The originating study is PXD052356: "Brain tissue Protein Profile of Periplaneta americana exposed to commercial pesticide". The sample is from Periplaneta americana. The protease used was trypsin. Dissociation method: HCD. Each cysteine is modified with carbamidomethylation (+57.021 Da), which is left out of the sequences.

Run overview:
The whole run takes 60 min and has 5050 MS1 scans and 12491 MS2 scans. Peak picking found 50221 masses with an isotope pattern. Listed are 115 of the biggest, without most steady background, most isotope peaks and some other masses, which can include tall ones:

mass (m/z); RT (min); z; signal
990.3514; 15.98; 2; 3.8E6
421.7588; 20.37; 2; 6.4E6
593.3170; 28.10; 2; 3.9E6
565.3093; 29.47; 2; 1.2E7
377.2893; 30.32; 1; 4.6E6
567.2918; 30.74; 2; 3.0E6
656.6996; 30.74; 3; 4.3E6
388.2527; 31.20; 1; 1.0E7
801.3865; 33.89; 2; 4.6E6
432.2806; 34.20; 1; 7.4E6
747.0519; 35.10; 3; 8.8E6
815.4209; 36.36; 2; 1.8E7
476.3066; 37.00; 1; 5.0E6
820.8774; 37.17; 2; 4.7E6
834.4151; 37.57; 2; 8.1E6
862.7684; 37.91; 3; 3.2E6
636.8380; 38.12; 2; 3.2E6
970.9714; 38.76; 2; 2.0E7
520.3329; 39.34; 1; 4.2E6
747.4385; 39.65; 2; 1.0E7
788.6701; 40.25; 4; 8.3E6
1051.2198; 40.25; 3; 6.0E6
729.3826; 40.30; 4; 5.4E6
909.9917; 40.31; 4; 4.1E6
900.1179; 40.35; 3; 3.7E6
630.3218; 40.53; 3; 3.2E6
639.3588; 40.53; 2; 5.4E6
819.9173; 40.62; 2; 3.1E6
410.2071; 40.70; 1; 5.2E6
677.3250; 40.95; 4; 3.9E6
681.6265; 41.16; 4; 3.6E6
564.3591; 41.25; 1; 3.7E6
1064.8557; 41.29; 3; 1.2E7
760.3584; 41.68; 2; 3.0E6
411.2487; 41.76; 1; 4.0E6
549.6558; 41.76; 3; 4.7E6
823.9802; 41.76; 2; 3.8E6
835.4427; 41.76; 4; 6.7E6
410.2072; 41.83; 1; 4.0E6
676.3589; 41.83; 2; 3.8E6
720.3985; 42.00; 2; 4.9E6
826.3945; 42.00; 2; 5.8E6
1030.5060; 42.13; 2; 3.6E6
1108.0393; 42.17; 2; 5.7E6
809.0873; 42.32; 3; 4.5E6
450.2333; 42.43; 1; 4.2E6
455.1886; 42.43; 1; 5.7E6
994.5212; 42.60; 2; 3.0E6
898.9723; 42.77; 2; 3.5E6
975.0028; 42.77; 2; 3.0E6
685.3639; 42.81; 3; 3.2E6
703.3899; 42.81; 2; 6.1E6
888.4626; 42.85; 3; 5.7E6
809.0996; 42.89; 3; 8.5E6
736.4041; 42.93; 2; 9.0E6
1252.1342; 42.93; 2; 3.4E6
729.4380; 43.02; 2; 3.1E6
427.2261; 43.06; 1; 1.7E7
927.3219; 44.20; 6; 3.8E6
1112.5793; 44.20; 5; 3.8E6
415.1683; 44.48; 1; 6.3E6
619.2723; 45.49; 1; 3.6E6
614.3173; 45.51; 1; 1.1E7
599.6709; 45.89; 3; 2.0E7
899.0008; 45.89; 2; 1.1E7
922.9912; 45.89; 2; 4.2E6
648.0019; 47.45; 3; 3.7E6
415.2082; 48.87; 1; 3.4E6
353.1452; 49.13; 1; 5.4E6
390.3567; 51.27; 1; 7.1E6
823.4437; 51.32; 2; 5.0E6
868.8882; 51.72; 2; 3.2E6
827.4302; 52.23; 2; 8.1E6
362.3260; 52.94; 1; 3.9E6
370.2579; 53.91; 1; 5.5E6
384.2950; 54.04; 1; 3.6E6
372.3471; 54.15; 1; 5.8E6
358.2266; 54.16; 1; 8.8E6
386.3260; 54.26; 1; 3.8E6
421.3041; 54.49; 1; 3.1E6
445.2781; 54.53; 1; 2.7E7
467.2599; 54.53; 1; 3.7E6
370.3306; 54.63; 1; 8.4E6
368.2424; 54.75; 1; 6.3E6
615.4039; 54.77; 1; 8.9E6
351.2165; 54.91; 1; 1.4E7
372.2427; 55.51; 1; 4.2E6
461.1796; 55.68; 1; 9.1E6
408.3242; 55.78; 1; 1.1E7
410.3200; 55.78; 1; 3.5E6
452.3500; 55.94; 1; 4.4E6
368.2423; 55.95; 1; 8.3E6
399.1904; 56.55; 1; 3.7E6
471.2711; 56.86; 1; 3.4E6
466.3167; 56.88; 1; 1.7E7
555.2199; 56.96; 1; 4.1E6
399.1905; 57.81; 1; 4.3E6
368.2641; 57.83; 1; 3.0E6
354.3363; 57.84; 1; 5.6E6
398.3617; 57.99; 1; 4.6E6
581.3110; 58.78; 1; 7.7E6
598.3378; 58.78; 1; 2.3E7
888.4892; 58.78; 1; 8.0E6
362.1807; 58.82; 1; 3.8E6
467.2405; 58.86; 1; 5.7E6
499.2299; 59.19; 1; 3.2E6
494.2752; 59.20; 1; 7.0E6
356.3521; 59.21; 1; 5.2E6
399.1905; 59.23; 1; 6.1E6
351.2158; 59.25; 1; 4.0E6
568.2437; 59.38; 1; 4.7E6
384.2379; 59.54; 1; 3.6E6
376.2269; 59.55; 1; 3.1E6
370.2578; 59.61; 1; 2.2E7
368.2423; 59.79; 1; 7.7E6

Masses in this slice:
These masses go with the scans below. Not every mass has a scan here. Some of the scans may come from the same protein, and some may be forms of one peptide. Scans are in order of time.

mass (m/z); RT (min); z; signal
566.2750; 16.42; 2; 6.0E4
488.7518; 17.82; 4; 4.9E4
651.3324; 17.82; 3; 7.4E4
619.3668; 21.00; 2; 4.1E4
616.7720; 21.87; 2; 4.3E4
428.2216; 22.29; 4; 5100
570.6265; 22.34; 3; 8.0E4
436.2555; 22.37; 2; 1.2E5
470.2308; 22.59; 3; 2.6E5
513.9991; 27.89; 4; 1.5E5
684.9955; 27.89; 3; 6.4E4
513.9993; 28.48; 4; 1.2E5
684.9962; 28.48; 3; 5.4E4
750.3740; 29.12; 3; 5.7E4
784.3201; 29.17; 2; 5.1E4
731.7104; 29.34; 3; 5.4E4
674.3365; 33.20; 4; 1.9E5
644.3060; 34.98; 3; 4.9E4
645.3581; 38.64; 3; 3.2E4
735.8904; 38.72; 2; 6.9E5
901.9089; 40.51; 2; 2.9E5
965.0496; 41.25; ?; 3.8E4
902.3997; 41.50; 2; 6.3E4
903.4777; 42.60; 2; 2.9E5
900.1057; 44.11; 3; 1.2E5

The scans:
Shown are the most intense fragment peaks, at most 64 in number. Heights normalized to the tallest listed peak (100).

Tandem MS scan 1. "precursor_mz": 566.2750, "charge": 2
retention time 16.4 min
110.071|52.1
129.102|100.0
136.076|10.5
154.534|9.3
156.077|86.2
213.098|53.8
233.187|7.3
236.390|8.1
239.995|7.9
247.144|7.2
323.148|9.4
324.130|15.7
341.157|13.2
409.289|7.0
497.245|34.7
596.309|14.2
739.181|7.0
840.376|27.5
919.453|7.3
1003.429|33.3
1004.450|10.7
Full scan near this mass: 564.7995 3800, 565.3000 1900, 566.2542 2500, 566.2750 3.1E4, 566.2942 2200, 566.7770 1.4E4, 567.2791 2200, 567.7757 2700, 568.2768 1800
Proposed peptide: KYDEVGVQGH
Est. probability: 0.99
Alternatives: none
Marked peaks: H immonium = 110.071; Y immonium = 136.076; y1 = 156.077; y2 = 213.098; y3-18 = 323.148; y3-17 = 324.130; y3 = 341.157; y5 = 497.245; y6 = 596.309; y8 = 840.376; b8 = 919.453; y9 = 1003.429

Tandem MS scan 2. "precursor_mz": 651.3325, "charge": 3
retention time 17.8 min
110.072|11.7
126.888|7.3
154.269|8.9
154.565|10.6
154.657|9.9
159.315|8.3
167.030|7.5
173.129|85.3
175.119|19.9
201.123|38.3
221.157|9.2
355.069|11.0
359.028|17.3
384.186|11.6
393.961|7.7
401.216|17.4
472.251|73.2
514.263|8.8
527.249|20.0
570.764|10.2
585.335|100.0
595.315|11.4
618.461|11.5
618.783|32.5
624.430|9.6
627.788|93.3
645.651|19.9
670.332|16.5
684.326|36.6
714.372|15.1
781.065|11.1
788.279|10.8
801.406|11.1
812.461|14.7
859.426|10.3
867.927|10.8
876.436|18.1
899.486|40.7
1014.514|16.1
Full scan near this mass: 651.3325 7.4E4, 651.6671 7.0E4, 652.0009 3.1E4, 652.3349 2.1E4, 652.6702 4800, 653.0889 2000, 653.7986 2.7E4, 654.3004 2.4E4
Proposed peptide: TVIERN[+0.9840]SHDSNIIAPER
Est. probability: 0.95
Alternatives: none
Marked peaks: H immonium = 110.072; a2 = 173.129; y1 = 175.119; b2 = 201.123; y3-17 = 384.186; y3 = 401.216; y4 = 472.251; int. IERN[+0.9840] = 514.263; b9^2 = 527.249; b10^2 = 570.764; y5 = 585.335; b11-18^2 = 618.783; b11^2 = 627.788; parent-17^3 = 645.651; b12^2 = 684.326; b6 = 714.372; b7 = 801.406; y7 = 812.461; y15-17^2 = 867.927; y15^2 = 876.436; y8 = 899.486; y9 = 1014.514

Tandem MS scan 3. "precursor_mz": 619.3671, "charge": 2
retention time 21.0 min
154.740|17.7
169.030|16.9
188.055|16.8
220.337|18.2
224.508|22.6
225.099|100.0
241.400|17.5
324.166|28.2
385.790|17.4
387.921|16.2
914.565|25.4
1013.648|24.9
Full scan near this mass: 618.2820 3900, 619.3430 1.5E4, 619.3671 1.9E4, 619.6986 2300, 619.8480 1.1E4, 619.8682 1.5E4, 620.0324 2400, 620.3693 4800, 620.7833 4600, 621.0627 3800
Proposed peptide: SHVALIVNVASK
Est. probability: 0.60
Alternatives: none
Marked peaks: b2 = 225.099; b3 = 324.166; y9 = 914.565; y10 = 1013.648

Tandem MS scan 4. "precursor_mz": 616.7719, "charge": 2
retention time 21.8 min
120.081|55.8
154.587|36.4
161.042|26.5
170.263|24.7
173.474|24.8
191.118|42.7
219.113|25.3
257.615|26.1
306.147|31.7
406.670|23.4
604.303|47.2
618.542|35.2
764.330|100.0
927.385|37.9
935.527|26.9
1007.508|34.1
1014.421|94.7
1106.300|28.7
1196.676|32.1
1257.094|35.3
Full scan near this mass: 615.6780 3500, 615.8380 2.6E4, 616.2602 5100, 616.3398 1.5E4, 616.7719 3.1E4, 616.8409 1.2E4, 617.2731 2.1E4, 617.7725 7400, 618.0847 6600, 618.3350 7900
Proposed peptide: AFSYCGVGSER
Est. probability: 0.90
Alternatives: none
Marked peaks: F immonium = 120.081; a2 = 191.118; b2 = 219.113; b3 = 306.147; y6 = 604.303; y7 = 764.330; y8 = 927.385; y9 = 1014.421

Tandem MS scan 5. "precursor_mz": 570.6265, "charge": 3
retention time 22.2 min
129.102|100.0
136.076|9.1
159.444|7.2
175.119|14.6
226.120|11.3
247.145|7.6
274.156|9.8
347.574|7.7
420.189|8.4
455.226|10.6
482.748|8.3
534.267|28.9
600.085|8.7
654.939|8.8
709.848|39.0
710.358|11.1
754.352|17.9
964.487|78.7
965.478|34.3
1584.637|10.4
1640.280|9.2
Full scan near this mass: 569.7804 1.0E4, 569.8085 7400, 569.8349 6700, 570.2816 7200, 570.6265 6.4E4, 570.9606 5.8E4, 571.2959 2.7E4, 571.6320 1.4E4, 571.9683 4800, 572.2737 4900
Proposed peptide: KYPDNKPLGYPFDR
Est. probability: 0.90
Alternatives: none
Marked peaks: Y immonium = 136.076; y1 = 175.119; b2-18 = 274.156; y3-17 = 420.189; int. PDNK = 455.226; y8^2 = 482.748; y4 = 534.267; y6 = 754.352; y8 = 964.487

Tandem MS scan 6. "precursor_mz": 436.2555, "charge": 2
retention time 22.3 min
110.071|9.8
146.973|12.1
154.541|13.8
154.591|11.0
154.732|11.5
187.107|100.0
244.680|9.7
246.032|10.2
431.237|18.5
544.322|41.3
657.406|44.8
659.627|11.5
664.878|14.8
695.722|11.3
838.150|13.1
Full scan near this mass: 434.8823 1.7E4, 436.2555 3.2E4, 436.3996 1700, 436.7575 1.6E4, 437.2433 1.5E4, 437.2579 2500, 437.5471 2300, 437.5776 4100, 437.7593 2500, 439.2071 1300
Proposed peptide: DVIIFHK
Est. probability: 0.90
Alternatives: none
Marked peaks: H immonium = 110.071; a2 = 187.107; y3 = 431.237; y4 = 544.322; y5 = 657.406

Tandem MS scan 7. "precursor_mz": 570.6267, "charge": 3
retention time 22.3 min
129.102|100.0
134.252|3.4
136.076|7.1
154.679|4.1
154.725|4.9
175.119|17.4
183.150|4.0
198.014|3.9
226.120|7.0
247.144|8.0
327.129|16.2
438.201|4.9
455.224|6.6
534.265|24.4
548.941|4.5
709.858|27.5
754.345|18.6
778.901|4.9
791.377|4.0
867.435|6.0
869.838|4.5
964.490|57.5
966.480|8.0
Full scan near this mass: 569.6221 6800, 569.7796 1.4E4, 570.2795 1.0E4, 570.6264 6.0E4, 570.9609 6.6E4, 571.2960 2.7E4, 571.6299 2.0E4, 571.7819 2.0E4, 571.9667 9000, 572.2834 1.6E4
Same precursor as scan 5 and at about the same time. The peaks in common include that scan's y1, y4, y6 and y8.
Proposed peptide: KYPDNKPLGYPFDR
Est. probability: 0.99
Alternatives: none
Marked peaks: Y immonium = 136.076; y1 = 175.119; int. PDN = 327.129; int. PDNK = 455.224; y4 = 534.265; y12^2 = 709.858; y6 = 754.345; y13^2 = 791.377; y7 = 867.435; y8 = 964.490

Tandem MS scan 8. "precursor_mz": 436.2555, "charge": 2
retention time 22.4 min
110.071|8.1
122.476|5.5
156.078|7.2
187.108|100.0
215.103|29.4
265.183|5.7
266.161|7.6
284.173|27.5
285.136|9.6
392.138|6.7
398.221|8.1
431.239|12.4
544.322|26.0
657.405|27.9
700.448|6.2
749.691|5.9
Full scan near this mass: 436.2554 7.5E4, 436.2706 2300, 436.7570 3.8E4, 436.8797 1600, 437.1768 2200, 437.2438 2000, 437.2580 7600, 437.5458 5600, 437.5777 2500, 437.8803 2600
The same precursor as scan 6 and at about the same time. The peaks in common include scan 6's y3, y4 and y5.
Proposed peptide: DVIIFHK
Est. probability: 0.98
Alternatives: none
Marked peaks: H immonium = 110.071; a2 = 187.108; b2 = 215.103; y2-18 = 266.161; y2 = 284.173; int. FH = 285.136; int. IFH = 398.221; y3 = 431.239; y4 = 544.322; y5 = 657.405

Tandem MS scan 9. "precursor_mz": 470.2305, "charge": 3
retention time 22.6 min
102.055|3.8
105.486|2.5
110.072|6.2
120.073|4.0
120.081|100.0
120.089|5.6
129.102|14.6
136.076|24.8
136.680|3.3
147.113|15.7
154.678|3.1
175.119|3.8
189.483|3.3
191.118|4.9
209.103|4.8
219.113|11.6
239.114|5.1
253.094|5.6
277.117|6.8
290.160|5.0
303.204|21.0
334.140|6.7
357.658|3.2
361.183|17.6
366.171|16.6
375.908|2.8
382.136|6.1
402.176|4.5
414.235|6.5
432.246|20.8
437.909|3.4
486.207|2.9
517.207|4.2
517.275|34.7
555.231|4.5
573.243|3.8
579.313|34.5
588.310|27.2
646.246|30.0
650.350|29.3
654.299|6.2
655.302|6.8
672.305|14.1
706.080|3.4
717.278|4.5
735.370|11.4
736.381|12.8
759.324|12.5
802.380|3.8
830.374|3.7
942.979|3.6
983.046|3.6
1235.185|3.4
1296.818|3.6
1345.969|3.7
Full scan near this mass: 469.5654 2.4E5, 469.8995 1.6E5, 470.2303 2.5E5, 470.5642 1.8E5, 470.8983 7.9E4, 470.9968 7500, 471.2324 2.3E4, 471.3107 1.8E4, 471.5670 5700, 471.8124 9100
Proposed peptide: YTHDELAFEGVK
Est. probability: 0.99
Alternatives: none
Marked peaks: E immonium = 102.055; H immonium = 110.072; F immonium = 120.081; y1-18 = 129.102; Y immonium = 136.076; y1 = 147.113; int. AF-28 = 191.118; int. AF = 219.113; int. TH = 239.114; int. HD = 253.094; int. FE = 277.117; y5^2 = 290.160; y3 = 303.204; int. FEG = 334.140; int. HDE = 382.136; b3 = 402.176; y4-18 = 414.235; y4 = 432.246; b4 = 517.207; b10-18^2 = 573.243; y5 = 579.313; b5 = 646.246; y6 = 650.350; b6 = 759.324; b7 = 830.374

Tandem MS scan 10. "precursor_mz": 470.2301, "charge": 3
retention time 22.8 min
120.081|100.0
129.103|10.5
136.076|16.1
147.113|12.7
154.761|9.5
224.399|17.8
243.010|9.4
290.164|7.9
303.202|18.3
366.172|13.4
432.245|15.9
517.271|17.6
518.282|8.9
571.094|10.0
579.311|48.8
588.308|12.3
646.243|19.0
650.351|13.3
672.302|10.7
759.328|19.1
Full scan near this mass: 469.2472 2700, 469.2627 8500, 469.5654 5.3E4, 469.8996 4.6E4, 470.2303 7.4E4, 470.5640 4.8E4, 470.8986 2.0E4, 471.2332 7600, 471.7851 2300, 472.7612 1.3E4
Same precursor as scan 9 and at about the same time. The peaks in common include that scan's b5, b6, y1, y3, y4, y5, y5^2 and y6.
Proposed peptide: YTHDELAFEGVK
Est. probability: 0.99
Alternatives: none
Marked peaks: F immonium = 120.081; y1-18 = 129.103; Y immonium = 136.076; y1 = 147.113; y5^2 = 290.164; y3 = 303.202; y4 = 432.245; y5 = 579.311; b5 = 646.243; y6 = 650.351; b6 = 759.328

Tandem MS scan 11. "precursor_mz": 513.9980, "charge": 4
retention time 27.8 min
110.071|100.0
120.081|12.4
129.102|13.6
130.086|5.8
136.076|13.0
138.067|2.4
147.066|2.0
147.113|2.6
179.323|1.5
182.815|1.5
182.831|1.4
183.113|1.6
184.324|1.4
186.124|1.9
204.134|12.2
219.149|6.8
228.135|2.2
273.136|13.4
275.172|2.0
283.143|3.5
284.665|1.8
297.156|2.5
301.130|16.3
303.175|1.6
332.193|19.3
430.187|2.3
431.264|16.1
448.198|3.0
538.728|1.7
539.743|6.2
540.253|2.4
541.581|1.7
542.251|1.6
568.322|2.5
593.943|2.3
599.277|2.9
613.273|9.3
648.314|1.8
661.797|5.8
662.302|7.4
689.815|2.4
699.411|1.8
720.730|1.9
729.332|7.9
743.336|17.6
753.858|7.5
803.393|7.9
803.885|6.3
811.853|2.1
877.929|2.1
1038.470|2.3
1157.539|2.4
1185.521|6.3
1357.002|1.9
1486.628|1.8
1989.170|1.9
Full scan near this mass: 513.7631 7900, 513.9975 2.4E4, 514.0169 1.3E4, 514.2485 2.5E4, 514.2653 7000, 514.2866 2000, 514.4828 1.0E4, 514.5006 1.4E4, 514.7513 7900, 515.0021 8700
Proposed peptide: HYFVEMDRFPYHVGAGK
Est. probability: 0.99
Alternatives: none
Marked peaks: H immonium = 110.071; F immonium = 120.081; y1-18 = 129.102; y1-17 = 130.086; Y immonium = 136.076; y1 = 147.113; y2-18 = 186.124; y2 = 204.134; int. VGA = 228.135; a2 = 273.136; y3 = 275.172; y6^2 = 284.665; b2 = 301.130; y4 = 332.193; b3-18 = 430.187; y5 = 431.264; b3 = 448.198; b8^2 = 539.743; b12^3 = 541.581; y6 = 568.322; b9^2 = 613.273; b10^2 = 661.797; b10^2 13C = 662.302; b11^2 = 743.336; y13^2 = 753.858; y14^2 = 803.393; b12^2 = 811.853

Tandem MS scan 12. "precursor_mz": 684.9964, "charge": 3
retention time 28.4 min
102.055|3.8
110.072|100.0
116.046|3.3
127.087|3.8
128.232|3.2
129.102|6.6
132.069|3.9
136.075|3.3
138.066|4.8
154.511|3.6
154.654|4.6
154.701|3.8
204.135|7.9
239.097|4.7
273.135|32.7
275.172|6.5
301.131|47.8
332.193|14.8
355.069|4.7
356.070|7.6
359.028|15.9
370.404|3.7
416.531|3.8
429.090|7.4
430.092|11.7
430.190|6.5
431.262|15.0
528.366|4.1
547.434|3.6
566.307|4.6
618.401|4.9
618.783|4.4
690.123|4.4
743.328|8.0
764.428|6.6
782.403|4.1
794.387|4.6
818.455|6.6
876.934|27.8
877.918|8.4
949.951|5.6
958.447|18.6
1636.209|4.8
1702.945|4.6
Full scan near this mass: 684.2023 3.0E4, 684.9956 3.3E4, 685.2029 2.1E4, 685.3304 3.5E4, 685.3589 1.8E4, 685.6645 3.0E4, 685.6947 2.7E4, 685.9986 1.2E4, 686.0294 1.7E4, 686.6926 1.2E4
The same neutral mass as scan 11, at another charge. Shared peaks include scan 11's b2, b11^2, y2, y3, y4 and y5.
Proposed peptide: HYFVEMDRFPYHVGAGK
Est. probability: 0.99
Alternatives: none
Marked peaks: E immonium = 102.055; H immonium = 110.072; y1-18 = 129.102; Y immonium = 136.075; y2 = 204.135; a2 = 273.135; y3 = 275.172; b2 = 301.131; y4 = 332.193; b3-18 = 430.190; y5 = 431.262; y10^2 = 566.307; b11^2 = 743.328; y14-18^2 = 794.387; y15^2 = 876.934; y16-17^2 = 949.951; y16^2 = 958.447

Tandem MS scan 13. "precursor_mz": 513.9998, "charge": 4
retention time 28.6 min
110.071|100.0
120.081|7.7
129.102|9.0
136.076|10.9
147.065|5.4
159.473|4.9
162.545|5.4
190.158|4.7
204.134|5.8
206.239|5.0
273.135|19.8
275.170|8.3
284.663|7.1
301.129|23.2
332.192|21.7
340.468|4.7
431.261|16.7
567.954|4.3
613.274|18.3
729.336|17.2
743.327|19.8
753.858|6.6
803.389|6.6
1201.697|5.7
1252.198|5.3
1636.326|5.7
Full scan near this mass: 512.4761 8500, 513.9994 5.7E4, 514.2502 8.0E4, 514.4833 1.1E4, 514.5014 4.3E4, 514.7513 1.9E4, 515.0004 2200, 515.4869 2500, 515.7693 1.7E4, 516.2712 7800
Same neutral mass as scan 12, in a different charge state and at about the same time. The peaks in common include scan 12's b2, b11^2, y2, y3, y4 and y5.
Proposed peptide: HYFVEMDRFPYHVGAGK
Est. probability: 0.99
Alternatives: none
Marked peaks: H immonium = 110.071; F immonium = 120.081; y1-18 = 129.102; Y immonium = 136.076; y2 = 204.134; a2 = 273.135; y3 = 275.170; y6^2 = 284.663; b2 = 301.129; y4 = 332.192; y5 = 431.261; b9^2 = 613.274; b11^2 = 743.327; y13^2 = 753.858; y14^2 = 803.389

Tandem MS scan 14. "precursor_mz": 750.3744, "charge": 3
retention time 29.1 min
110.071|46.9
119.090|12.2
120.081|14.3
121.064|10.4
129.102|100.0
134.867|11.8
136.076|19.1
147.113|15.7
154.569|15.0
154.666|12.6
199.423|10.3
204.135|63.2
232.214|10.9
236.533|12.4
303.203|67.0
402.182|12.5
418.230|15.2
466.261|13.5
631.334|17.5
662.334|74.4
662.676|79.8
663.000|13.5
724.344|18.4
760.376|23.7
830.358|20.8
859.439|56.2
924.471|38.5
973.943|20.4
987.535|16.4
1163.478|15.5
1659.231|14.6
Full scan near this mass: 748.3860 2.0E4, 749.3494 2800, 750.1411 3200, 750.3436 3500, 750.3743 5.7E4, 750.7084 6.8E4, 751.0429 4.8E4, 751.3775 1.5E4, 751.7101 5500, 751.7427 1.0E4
Against scan 9, the neutral mass is about 840.43 Da heavier. Recurring here: scan 9's b3, b7 and y1.
Proposed peptide: YTHDELAFEGVKVENVDVGK
Est. probability: 0.99
Alternatives: none
Marked peaks: H immonium = 110.071; F immonium = 120.081; y1-18 = 129.102; Y immonium = 136.076; y1 = 147.113; y2 = 204.135; y3 = 303.203; b3 = 402.182; y4 = 418.230; y6 = 631.334; y18^3 = 662.334; y7 = 760.376; b7 = 830.358; y8 = 859.439; y17^2 = 924.471; b17^2 = 973.943; y9 = 987.535; b10 = 1163.478

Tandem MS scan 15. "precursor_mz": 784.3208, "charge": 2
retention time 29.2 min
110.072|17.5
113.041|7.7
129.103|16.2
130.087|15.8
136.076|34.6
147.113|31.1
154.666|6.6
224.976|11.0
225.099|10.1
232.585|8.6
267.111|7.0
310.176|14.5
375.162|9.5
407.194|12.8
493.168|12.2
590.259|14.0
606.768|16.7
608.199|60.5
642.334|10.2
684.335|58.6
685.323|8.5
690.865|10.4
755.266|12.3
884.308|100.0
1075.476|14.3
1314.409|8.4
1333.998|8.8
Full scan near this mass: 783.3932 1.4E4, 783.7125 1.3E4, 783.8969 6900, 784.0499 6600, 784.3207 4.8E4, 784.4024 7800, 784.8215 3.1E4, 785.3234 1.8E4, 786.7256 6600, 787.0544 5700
Proposed peptide: [-17.0265]-QDEHDFEPYNYK
Est. probability: 0.99
Alternatives: none
Marked peaks: H immonium = 110.072; y1-18 = 129.103; y1-17 = 130.087; Y immonium = 136.076; y1 = 147.113; int. EH = 267.111; y2 = 310.176; y6^2 = 407.194; b4 = 493.168; y9^2 = 606.768; b5 = 608.199; y5 = 684.335; b6 = 755.266; b7 = 884.308; y8 = 1075.476

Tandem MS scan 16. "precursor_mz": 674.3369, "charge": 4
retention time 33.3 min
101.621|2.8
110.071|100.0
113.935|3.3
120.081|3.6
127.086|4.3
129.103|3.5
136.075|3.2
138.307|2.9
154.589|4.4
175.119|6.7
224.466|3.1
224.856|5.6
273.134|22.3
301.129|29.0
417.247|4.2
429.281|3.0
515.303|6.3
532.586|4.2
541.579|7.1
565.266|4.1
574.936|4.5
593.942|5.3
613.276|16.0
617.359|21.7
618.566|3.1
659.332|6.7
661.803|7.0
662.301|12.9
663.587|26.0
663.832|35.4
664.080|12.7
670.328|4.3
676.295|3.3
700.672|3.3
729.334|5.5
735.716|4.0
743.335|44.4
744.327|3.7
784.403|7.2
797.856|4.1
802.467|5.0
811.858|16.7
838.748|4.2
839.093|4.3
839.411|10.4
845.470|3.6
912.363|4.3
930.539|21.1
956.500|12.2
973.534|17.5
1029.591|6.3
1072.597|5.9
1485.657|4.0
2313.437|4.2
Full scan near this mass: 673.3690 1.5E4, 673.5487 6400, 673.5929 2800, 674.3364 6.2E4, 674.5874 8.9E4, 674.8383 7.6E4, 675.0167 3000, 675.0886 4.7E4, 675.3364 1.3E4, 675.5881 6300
Proposed peptide: HYFVEMDRFPYHVGAGK[+43.0058]TVIER
Est. probability: 0.35
Alternatives: none
Marked peaks: H immonium = 110.071; F immonium = 120.081; Y immonium = 136.075; y1 = 175.119; a2 = 273.134; b2 = 301.129; y3 = 417.247; b12^3 = 541.579; b9^2 = 613.276; y5 = 617.359; b10^2 = 661.803; b11^2 = 743.335; b12^2 = 811.858; y7 = 845.470; y9-17 = 956.500; y9 = 973.534; y10 = 1072.597; b11 = 1485.657

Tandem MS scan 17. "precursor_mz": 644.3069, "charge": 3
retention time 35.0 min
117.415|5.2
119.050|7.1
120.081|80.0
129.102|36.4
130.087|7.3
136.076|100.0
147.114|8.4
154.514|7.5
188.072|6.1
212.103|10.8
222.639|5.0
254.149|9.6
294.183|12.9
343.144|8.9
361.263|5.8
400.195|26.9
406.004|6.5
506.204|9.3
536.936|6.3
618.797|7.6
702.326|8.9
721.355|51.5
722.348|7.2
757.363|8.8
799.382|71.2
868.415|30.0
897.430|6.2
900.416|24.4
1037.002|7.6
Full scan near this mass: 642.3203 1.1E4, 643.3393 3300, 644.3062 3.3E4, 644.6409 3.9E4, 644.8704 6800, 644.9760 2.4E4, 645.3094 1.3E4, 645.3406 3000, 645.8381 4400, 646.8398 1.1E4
Proposed peptide: KIYSNDFYTPNMYFK
Est. probability: 0.99
Alternatives: none
Marked peaks: F immonium = 120.081; y1-18 = 129.102; y1-17 = 130.087; Y immonium = 136.076; y1 = 147.114; int. PN = 212.103; y2 = 294.183; int. PNM = 343.144; y6^2 = 400.195; int. PNMY = 506.204; y5 = 702.326; b6 = 721.355; y6 = 799.382; b7 = 868.415; y7 = 900.416

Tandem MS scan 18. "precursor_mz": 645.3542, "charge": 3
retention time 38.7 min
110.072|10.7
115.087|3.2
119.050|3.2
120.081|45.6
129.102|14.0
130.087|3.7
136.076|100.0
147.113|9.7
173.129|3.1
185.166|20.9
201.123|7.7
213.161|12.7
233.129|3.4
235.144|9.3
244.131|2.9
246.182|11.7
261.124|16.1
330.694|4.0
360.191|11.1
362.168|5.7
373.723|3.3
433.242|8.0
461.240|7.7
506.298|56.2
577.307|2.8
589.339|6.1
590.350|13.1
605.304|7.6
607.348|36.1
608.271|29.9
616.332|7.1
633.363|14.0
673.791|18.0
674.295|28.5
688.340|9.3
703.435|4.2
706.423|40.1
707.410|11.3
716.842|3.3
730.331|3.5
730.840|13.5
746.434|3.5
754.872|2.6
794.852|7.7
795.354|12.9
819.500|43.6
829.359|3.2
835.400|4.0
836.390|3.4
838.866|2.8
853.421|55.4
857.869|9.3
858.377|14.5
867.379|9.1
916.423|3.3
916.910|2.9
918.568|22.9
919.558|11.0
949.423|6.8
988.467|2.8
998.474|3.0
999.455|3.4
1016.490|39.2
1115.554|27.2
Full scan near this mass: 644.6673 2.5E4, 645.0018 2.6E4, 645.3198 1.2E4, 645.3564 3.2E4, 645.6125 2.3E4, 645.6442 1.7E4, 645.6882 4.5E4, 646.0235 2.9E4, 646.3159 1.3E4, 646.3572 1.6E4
Proposed peptide: KGGQAYTFYVIVTPYVK
Est. probability: 0.99
Alternatives: none
Marked peaks: F immonium = 120.081; y1-18 = 129.102; y1-17 = 130.087; Y immonium = 136.076; y1 = 147.113; int. VT-28 = 173.129; int. VI-28 = 185.166; int. VT = 201.123; int. VI = 213.161; int. PY-28 = 233.129; y2 = 246.182; int. PY = 261.124; int. PYV = 360.191; int. VTPY = 461.240; y4 = 506.298; a6 = 577.307; y5-18 = 589.339; b6 = 605.304; y5 = 607.348; b7-18 = 688.340; y7 = 819.500; b8-17 = 836.390; b8 = 853.421; y8 = 918.568; b9-18 = 998.474; b9-17 = 999.455; b9 = 1016.490; b10 = 1115.554

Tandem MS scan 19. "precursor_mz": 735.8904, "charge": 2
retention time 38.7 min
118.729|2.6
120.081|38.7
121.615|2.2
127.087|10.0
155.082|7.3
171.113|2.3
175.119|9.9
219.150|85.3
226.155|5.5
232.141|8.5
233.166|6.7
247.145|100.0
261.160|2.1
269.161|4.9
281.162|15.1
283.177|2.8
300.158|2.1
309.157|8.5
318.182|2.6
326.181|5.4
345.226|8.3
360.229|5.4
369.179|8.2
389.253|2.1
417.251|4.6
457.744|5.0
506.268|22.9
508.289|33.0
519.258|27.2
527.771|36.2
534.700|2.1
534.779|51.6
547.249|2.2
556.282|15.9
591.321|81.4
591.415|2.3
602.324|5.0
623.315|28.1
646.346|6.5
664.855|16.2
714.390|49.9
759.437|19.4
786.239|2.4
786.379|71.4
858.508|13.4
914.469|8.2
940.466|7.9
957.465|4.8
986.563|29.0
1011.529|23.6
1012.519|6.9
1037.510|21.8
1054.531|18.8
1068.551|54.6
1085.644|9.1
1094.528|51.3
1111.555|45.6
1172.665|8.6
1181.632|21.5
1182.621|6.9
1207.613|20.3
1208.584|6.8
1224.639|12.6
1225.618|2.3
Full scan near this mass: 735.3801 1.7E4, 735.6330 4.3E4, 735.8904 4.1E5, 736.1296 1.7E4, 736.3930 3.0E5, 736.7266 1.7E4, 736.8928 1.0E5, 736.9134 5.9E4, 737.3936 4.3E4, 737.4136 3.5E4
Proposed peptide: unidentified

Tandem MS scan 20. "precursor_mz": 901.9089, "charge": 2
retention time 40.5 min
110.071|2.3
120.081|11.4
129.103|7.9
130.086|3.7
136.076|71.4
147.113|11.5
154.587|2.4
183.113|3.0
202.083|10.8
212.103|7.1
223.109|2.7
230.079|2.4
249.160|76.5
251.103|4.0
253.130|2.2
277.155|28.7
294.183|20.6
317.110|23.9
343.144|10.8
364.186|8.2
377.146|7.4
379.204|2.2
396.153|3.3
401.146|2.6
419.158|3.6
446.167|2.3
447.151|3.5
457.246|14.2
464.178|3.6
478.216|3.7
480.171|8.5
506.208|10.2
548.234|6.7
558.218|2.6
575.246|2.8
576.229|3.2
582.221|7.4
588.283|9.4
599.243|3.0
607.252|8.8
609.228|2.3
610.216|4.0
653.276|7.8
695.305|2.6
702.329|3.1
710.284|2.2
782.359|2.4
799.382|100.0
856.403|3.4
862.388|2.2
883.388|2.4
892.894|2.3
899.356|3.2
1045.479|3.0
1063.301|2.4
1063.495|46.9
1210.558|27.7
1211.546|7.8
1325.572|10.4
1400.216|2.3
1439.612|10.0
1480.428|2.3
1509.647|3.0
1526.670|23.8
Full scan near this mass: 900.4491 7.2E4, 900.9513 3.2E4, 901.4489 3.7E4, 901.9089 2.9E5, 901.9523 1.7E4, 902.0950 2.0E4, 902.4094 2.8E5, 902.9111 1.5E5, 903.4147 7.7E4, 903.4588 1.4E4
Against scan 17, this peptide measures about 128.10 Da lighter. Recurring here: scan 17's y1, y2, y5 and y6.
Proposed peptide: IYSNDFYTPNMYFK
Est. probability: 0.99
Alternatives: none
Marked peaks: F immonium = 120.081; y1-18 = 129.103; y1-17 = 130.086; Y immonium = 136.076; y1 = 147.113; int. SN = 202.083; int. PN = 212.103; int. YS-28 = 223.109; int. ND = 230.079; a2 = 249.160; int. YS = 251.103; b2 = 277.155; y2 = 294.183; int. SND = 317.110; int. PNM = 343.144; b3 = 364.186; int. NDF = 377.146; y3 = 457.246; int. SNDF = 464.178; int. YSND = 480.171; int. PNMY = 506.208; b5-18 = 575.246; b5-17 = 576.229; y4 = 588.283; int. PNMYF = 653.276; y5 = 702.329; y6-17 = 782.359; y6 = 799.382; parent-18^2 = 892.894; y8-18 = 1045.479; y8 = 1063.495; y9 = 1210.558; y10 = 1325.572; y11 = 1439.612; b12 = 1509.647; y12 = 1526.670

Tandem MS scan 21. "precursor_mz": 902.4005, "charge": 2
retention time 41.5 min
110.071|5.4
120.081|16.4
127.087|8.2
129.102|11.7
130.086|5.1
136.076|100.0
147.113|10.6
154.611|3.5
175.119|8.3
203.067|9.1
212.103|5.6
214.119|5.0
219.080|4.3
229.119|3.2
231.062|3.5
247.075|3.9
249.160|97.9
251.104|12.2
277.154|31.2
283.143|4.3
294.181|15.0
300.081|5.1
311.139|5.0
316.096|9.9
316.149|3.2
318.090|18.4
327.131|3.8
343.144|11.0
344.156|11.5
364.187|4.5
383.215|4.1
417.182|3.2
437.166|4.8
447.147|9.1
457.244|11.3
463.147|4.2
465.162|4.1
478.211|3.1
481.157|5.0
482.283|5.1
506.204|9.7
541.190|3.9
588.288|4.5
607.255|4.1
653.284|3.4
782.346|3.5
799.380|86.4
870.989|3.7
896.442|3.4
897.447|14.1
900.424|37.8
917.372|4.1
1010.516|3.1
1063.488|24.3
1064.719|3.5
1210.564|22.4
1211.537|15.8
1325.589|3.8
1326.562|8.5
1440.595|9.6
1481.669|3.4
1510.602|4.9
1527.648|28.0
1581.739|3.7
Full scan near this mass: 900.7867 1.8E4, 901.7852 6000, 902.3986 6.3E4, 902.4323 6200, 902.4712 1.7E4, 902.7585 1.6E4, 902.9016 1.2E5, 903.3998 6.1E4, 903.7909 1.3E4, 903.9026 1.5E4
Relative to scan 20, this peptide measures about 0.98 Da heavier. Shared peaks include scan 20's y1, y2, y3, y4, y6, y8, y9 and y10. Shifted by that mass: that scan's b12 to 1510.602, y11 to 1440.595, y12 to 1527.648.
Proposed peptide: IYSN[+0.9840]DFYTPNMYFK
Est. probability: 0.95
Alternatives: none
Marked peaks: F immonium = 120.081; y1-18 = 129.102; y1-17 = 130.086; Y immonium = 136.076; y1 = 147.113; int. SN[+0.9840] = 203.067; int. PN = 212.103; int. N[+0.9840]D = 231.062; a2 = 249.160; int. YS = 251.104; b2 = 277.154; int. FY-28 = 283.143; y2 = 294.181; int. FY = 311.139; int. PNM = 343.144; b3 = 364.187; y3 = 457.244; int. SN[+0.9840]DF = 465.162; int. YSN[+0.9840]D = 481.157; int. PNMY = 506.204; int. N[+0.9840]DFY = 541.190; y4 = 588.288; y6-17 = 782.346; y6 = 799.380; y7 = 900.424; y8 = 1063.488; y9 = 1210.564; y10 = 1325.589; y11 = 1440.595; b12 = 1510.602; y12 = 1527.648

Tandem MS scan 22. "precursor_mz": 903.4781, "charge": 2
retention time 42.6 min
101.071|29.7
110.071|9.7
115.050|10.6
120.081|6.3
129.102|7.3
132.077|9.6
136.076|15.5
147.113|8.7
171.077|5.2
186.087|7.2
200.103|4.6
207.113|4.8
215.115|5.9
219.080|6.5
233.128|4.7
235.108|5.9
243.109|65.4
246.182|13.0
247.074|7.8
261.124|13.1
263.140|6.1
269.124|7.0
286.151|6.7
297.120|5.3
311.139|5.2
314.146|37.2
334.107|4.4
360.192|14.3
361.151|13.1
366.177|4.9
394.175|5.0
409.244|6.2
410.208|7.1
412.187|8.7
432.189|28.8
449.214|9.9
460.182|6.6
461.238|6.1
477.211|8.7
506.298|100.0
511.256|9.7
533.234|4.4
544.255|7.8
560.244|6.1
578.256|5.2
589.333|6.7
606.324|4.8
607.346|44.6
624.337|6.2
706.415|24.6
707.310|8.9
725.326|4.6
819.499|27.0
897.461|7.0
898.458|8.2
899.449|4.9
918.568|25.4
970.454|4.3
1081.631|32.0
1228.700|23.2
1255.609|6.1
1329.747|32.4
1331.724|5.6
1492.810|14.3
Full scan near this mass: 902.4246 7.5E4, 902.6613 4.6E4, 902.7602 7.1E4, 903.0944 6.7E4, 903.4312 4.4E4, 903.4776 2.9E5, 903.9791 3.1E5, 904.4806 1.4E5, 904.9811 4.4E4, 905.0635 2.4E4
Against scan 18, this peptide measures about 128.10 Da lighter. Recurring here: scan 18's y1, y2, y4, y5, y7 and y8. Shifted by that mass: scan 18's b6 to 477.211 (b5 here), b8 to 725.326 (b7 here).
Proposed peptide: GGQAYTFYVIVTPYVK
Est. probability: 0.99
Alternatives: none
Marked peaks: Q immonium = 101.071; b2 = 115.050; F immonium = 120.081; y1-18 = 129.102; Y immonium = 136.076; y1 = 147.113; int. GQ = 186.087; int. QA = 200.103; int. AY-28 = 207.113; a3 = 215.115; int. PY-28 = 233.128; int. AY = 235.108; b3 = 243.109; y2 = 246.182; int. PY = 261.124; int. YV = 263.140; a4 = 286.151; b4-17 = 297.120; int. FY = 311.139; b4 = 314.146; int. PYV = 360.192; int. YTF-18 = 394.175; y3 = 409.244; int. FYV = 410.208; int. YTF = 412.187; a5 = 449.214; b5-17 = 460.182; int. VTPY = 461.238; b5 = 477.211; y4 = 506.298; int. TFYV = 511.256; b6-18 = 560.244; b6 = 578.256; y5-18 = 589.333; y5 = 607.346; y6 = 706.415; b7-18 = 707.310; b7 = 725.326; y7 = 819.499; y8 = 918.568; y9 = 1081.631; y10 = 1228.700; y11 = 1329.747; y12 = 1492.810

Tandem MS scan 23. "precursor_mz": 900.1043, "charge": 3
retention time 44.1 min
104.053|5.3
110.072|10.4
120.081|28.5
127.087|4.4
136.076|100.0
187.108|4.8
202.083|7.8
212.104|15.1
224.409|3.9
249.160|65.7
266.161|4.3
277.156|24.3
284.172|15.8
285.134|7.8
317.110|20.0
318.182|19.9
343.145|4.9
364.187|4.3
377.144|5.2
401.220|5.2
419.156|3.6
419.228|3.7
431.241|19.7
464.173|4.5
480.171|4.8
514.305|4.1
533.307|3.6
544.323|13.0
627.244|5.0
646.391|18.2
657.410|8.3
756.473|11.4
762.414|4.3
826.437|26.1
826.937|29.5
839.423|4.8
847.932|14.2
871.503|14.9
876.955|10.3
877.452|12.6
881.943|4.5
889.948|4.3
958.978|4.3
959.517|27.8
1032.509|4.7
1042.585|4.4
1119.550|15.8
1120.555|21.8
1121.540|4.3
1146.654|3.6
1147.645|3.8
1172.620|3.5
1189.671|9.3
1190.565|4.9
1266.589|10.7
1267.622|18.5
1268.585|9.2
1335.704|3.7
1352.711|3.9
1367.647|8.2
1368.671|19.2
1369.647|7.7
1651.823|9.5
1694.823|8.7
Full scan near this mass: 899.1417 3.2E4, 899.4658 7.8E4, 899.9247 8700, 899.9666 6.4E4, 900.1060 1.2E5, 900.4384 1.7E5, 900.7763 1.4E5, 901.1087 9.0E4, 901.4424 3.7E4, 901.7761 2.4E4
Relative to scan 20, the neutral mass is about 895.49 Da heavier. Recurring here: that scan's b2 and b3. Shifted by that mass: that scan's y1 to 1042.585 (y8 here), y2 to 1189.671 (y9 here), y3 to 1352.711 (y10 here).
Proposed peptide: IYSNDFYTPNMYFK[+43.0058]DVIIFHK
Est. probability: 0.85
Alternatives: none
Marked peaks: M immonium = 104.053; H immonium = 110.072; F immonium = 120.081; Y immonium = 136.076; int. SN = 202.083; int. PN = 212.104; a2 = 249.160; y2-18 = 266.161; b2 = 277.156; y2 = 284.172; int. FH = 285.134; int. SND = 317.110; int. PNM = 343.145; b3 = 364.187; int. NDF = 377.144; y3 = 431.241; int. SNDF = 464.173; int. YSND = 480.171; y4 = 544.323; y5 = 657.410; y6 = 756.473; y13-17^2 = 839.423; y13^2 = 847.932; y7 = 871.503; y14-17^2 = 889.948; y8 = 1042.585; y9 = 1189.671; y10-17 = 1335.704; y10 = 1352.711

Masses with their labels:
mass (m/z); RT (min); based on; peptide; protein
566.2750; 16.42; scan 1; KYDEVGVQGH; Allergen Cr-PI (Q25641)
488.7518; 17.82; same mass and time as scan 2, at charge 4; TVIERN[+0.9840]SHDSNIIAPER; Allergen Cr-PI (Q25641)
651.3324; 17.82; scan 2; TVIERN[+0.9840]SHDSNIIAPER; Allergen Cr-PI (Q25641)
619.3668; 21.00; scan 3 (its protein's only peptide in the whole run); SHVALIVNVASK (uncertain); Glutathione peroxidase (A0ABQ8TRK1), if the peptide is right (rests on one peptide)
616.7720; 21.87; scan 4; AFSYCGVGSER; Allergen Cr-PI (Q25641)
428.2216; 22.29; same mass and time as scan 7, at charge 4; KYPDNKPLGYPFDR; Allergen Cr-PI (Q25641)
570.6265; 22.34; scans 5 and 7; KYPDNKPLGYPFDR; Allergen Cr-PI (Q25641)
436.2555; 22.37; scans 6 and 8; DVIIFHK; Allergen Cr-PI (Q25641)
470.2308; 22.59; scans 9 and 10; YTHDELAFEGVK; Allergen Cr-PI (Q25641)
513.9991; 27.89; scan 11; HYFVEMDRFPYHVGAGK; Allergen Cr-PI (Q25641)
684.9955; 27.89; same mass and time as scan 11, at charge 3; HYFVEMDRFPYHVGAGK; Allergen Cr-PI (Q25641)
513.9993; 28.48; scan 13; HYFVEMDRFPYHVGAGK; Allergen Cr-PI (Q25641)
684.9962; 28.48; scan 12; HYFVEMDRFPYHVGAGK; Allergen Cr-PI (Q25641)
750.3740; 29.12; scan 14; YTHDELAFEGVKVENVDVGK; Allergen Cr-PI (Q25641)
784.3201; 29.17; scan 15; [-17.0265]-QDEHDFEPYNYK; Allergen Cr-PI (Q25641)
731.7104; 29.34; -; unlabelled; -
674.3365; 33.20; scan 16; HYFVEMDRFPYHVGAGK[+43.0058]TVIER (only a guess); Allergen Cr-PI (Q25641), if the peptide is right
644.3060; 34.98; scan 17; KIYSNDFYTPNMYFK; Allergen Cr-PI (Q25641)
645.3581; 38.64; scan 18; KGGQAYTFYVIVTPYVK; Allergen Cr-PI (Q25641)
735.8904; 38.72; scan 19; unlabelled; -
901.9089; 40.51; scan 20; IYSNDFYTPNMYFK; Allergen Cr-PI (Q25641)
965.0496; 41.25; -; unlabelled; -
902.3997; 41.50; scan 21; IYSN[+0.9840]DFYTPNMYFK; Allergen Cr-PI (Q25641)
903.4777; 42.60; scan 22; GGQAYTFYVIVTPYVK; Allergen Cr-PI (Q25641)
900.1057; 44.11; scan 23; IYSNDFYTPNMYFK[+43.0058]DVIIFHK; Allergen Cr-PI (Q25641)

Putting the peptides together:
- Scans 1, 2, 4, 5, 6, 7, 8, 9, 10, 11, 12, 13, 14, 15, 17, 18, 20, 21, 22 and 23: 14 peptides of Allergen Cr-PI (Q25641). These scans cover residues 428-447, 525-558 and 600-685 of its 685 residues. Scan 16 may belong here too.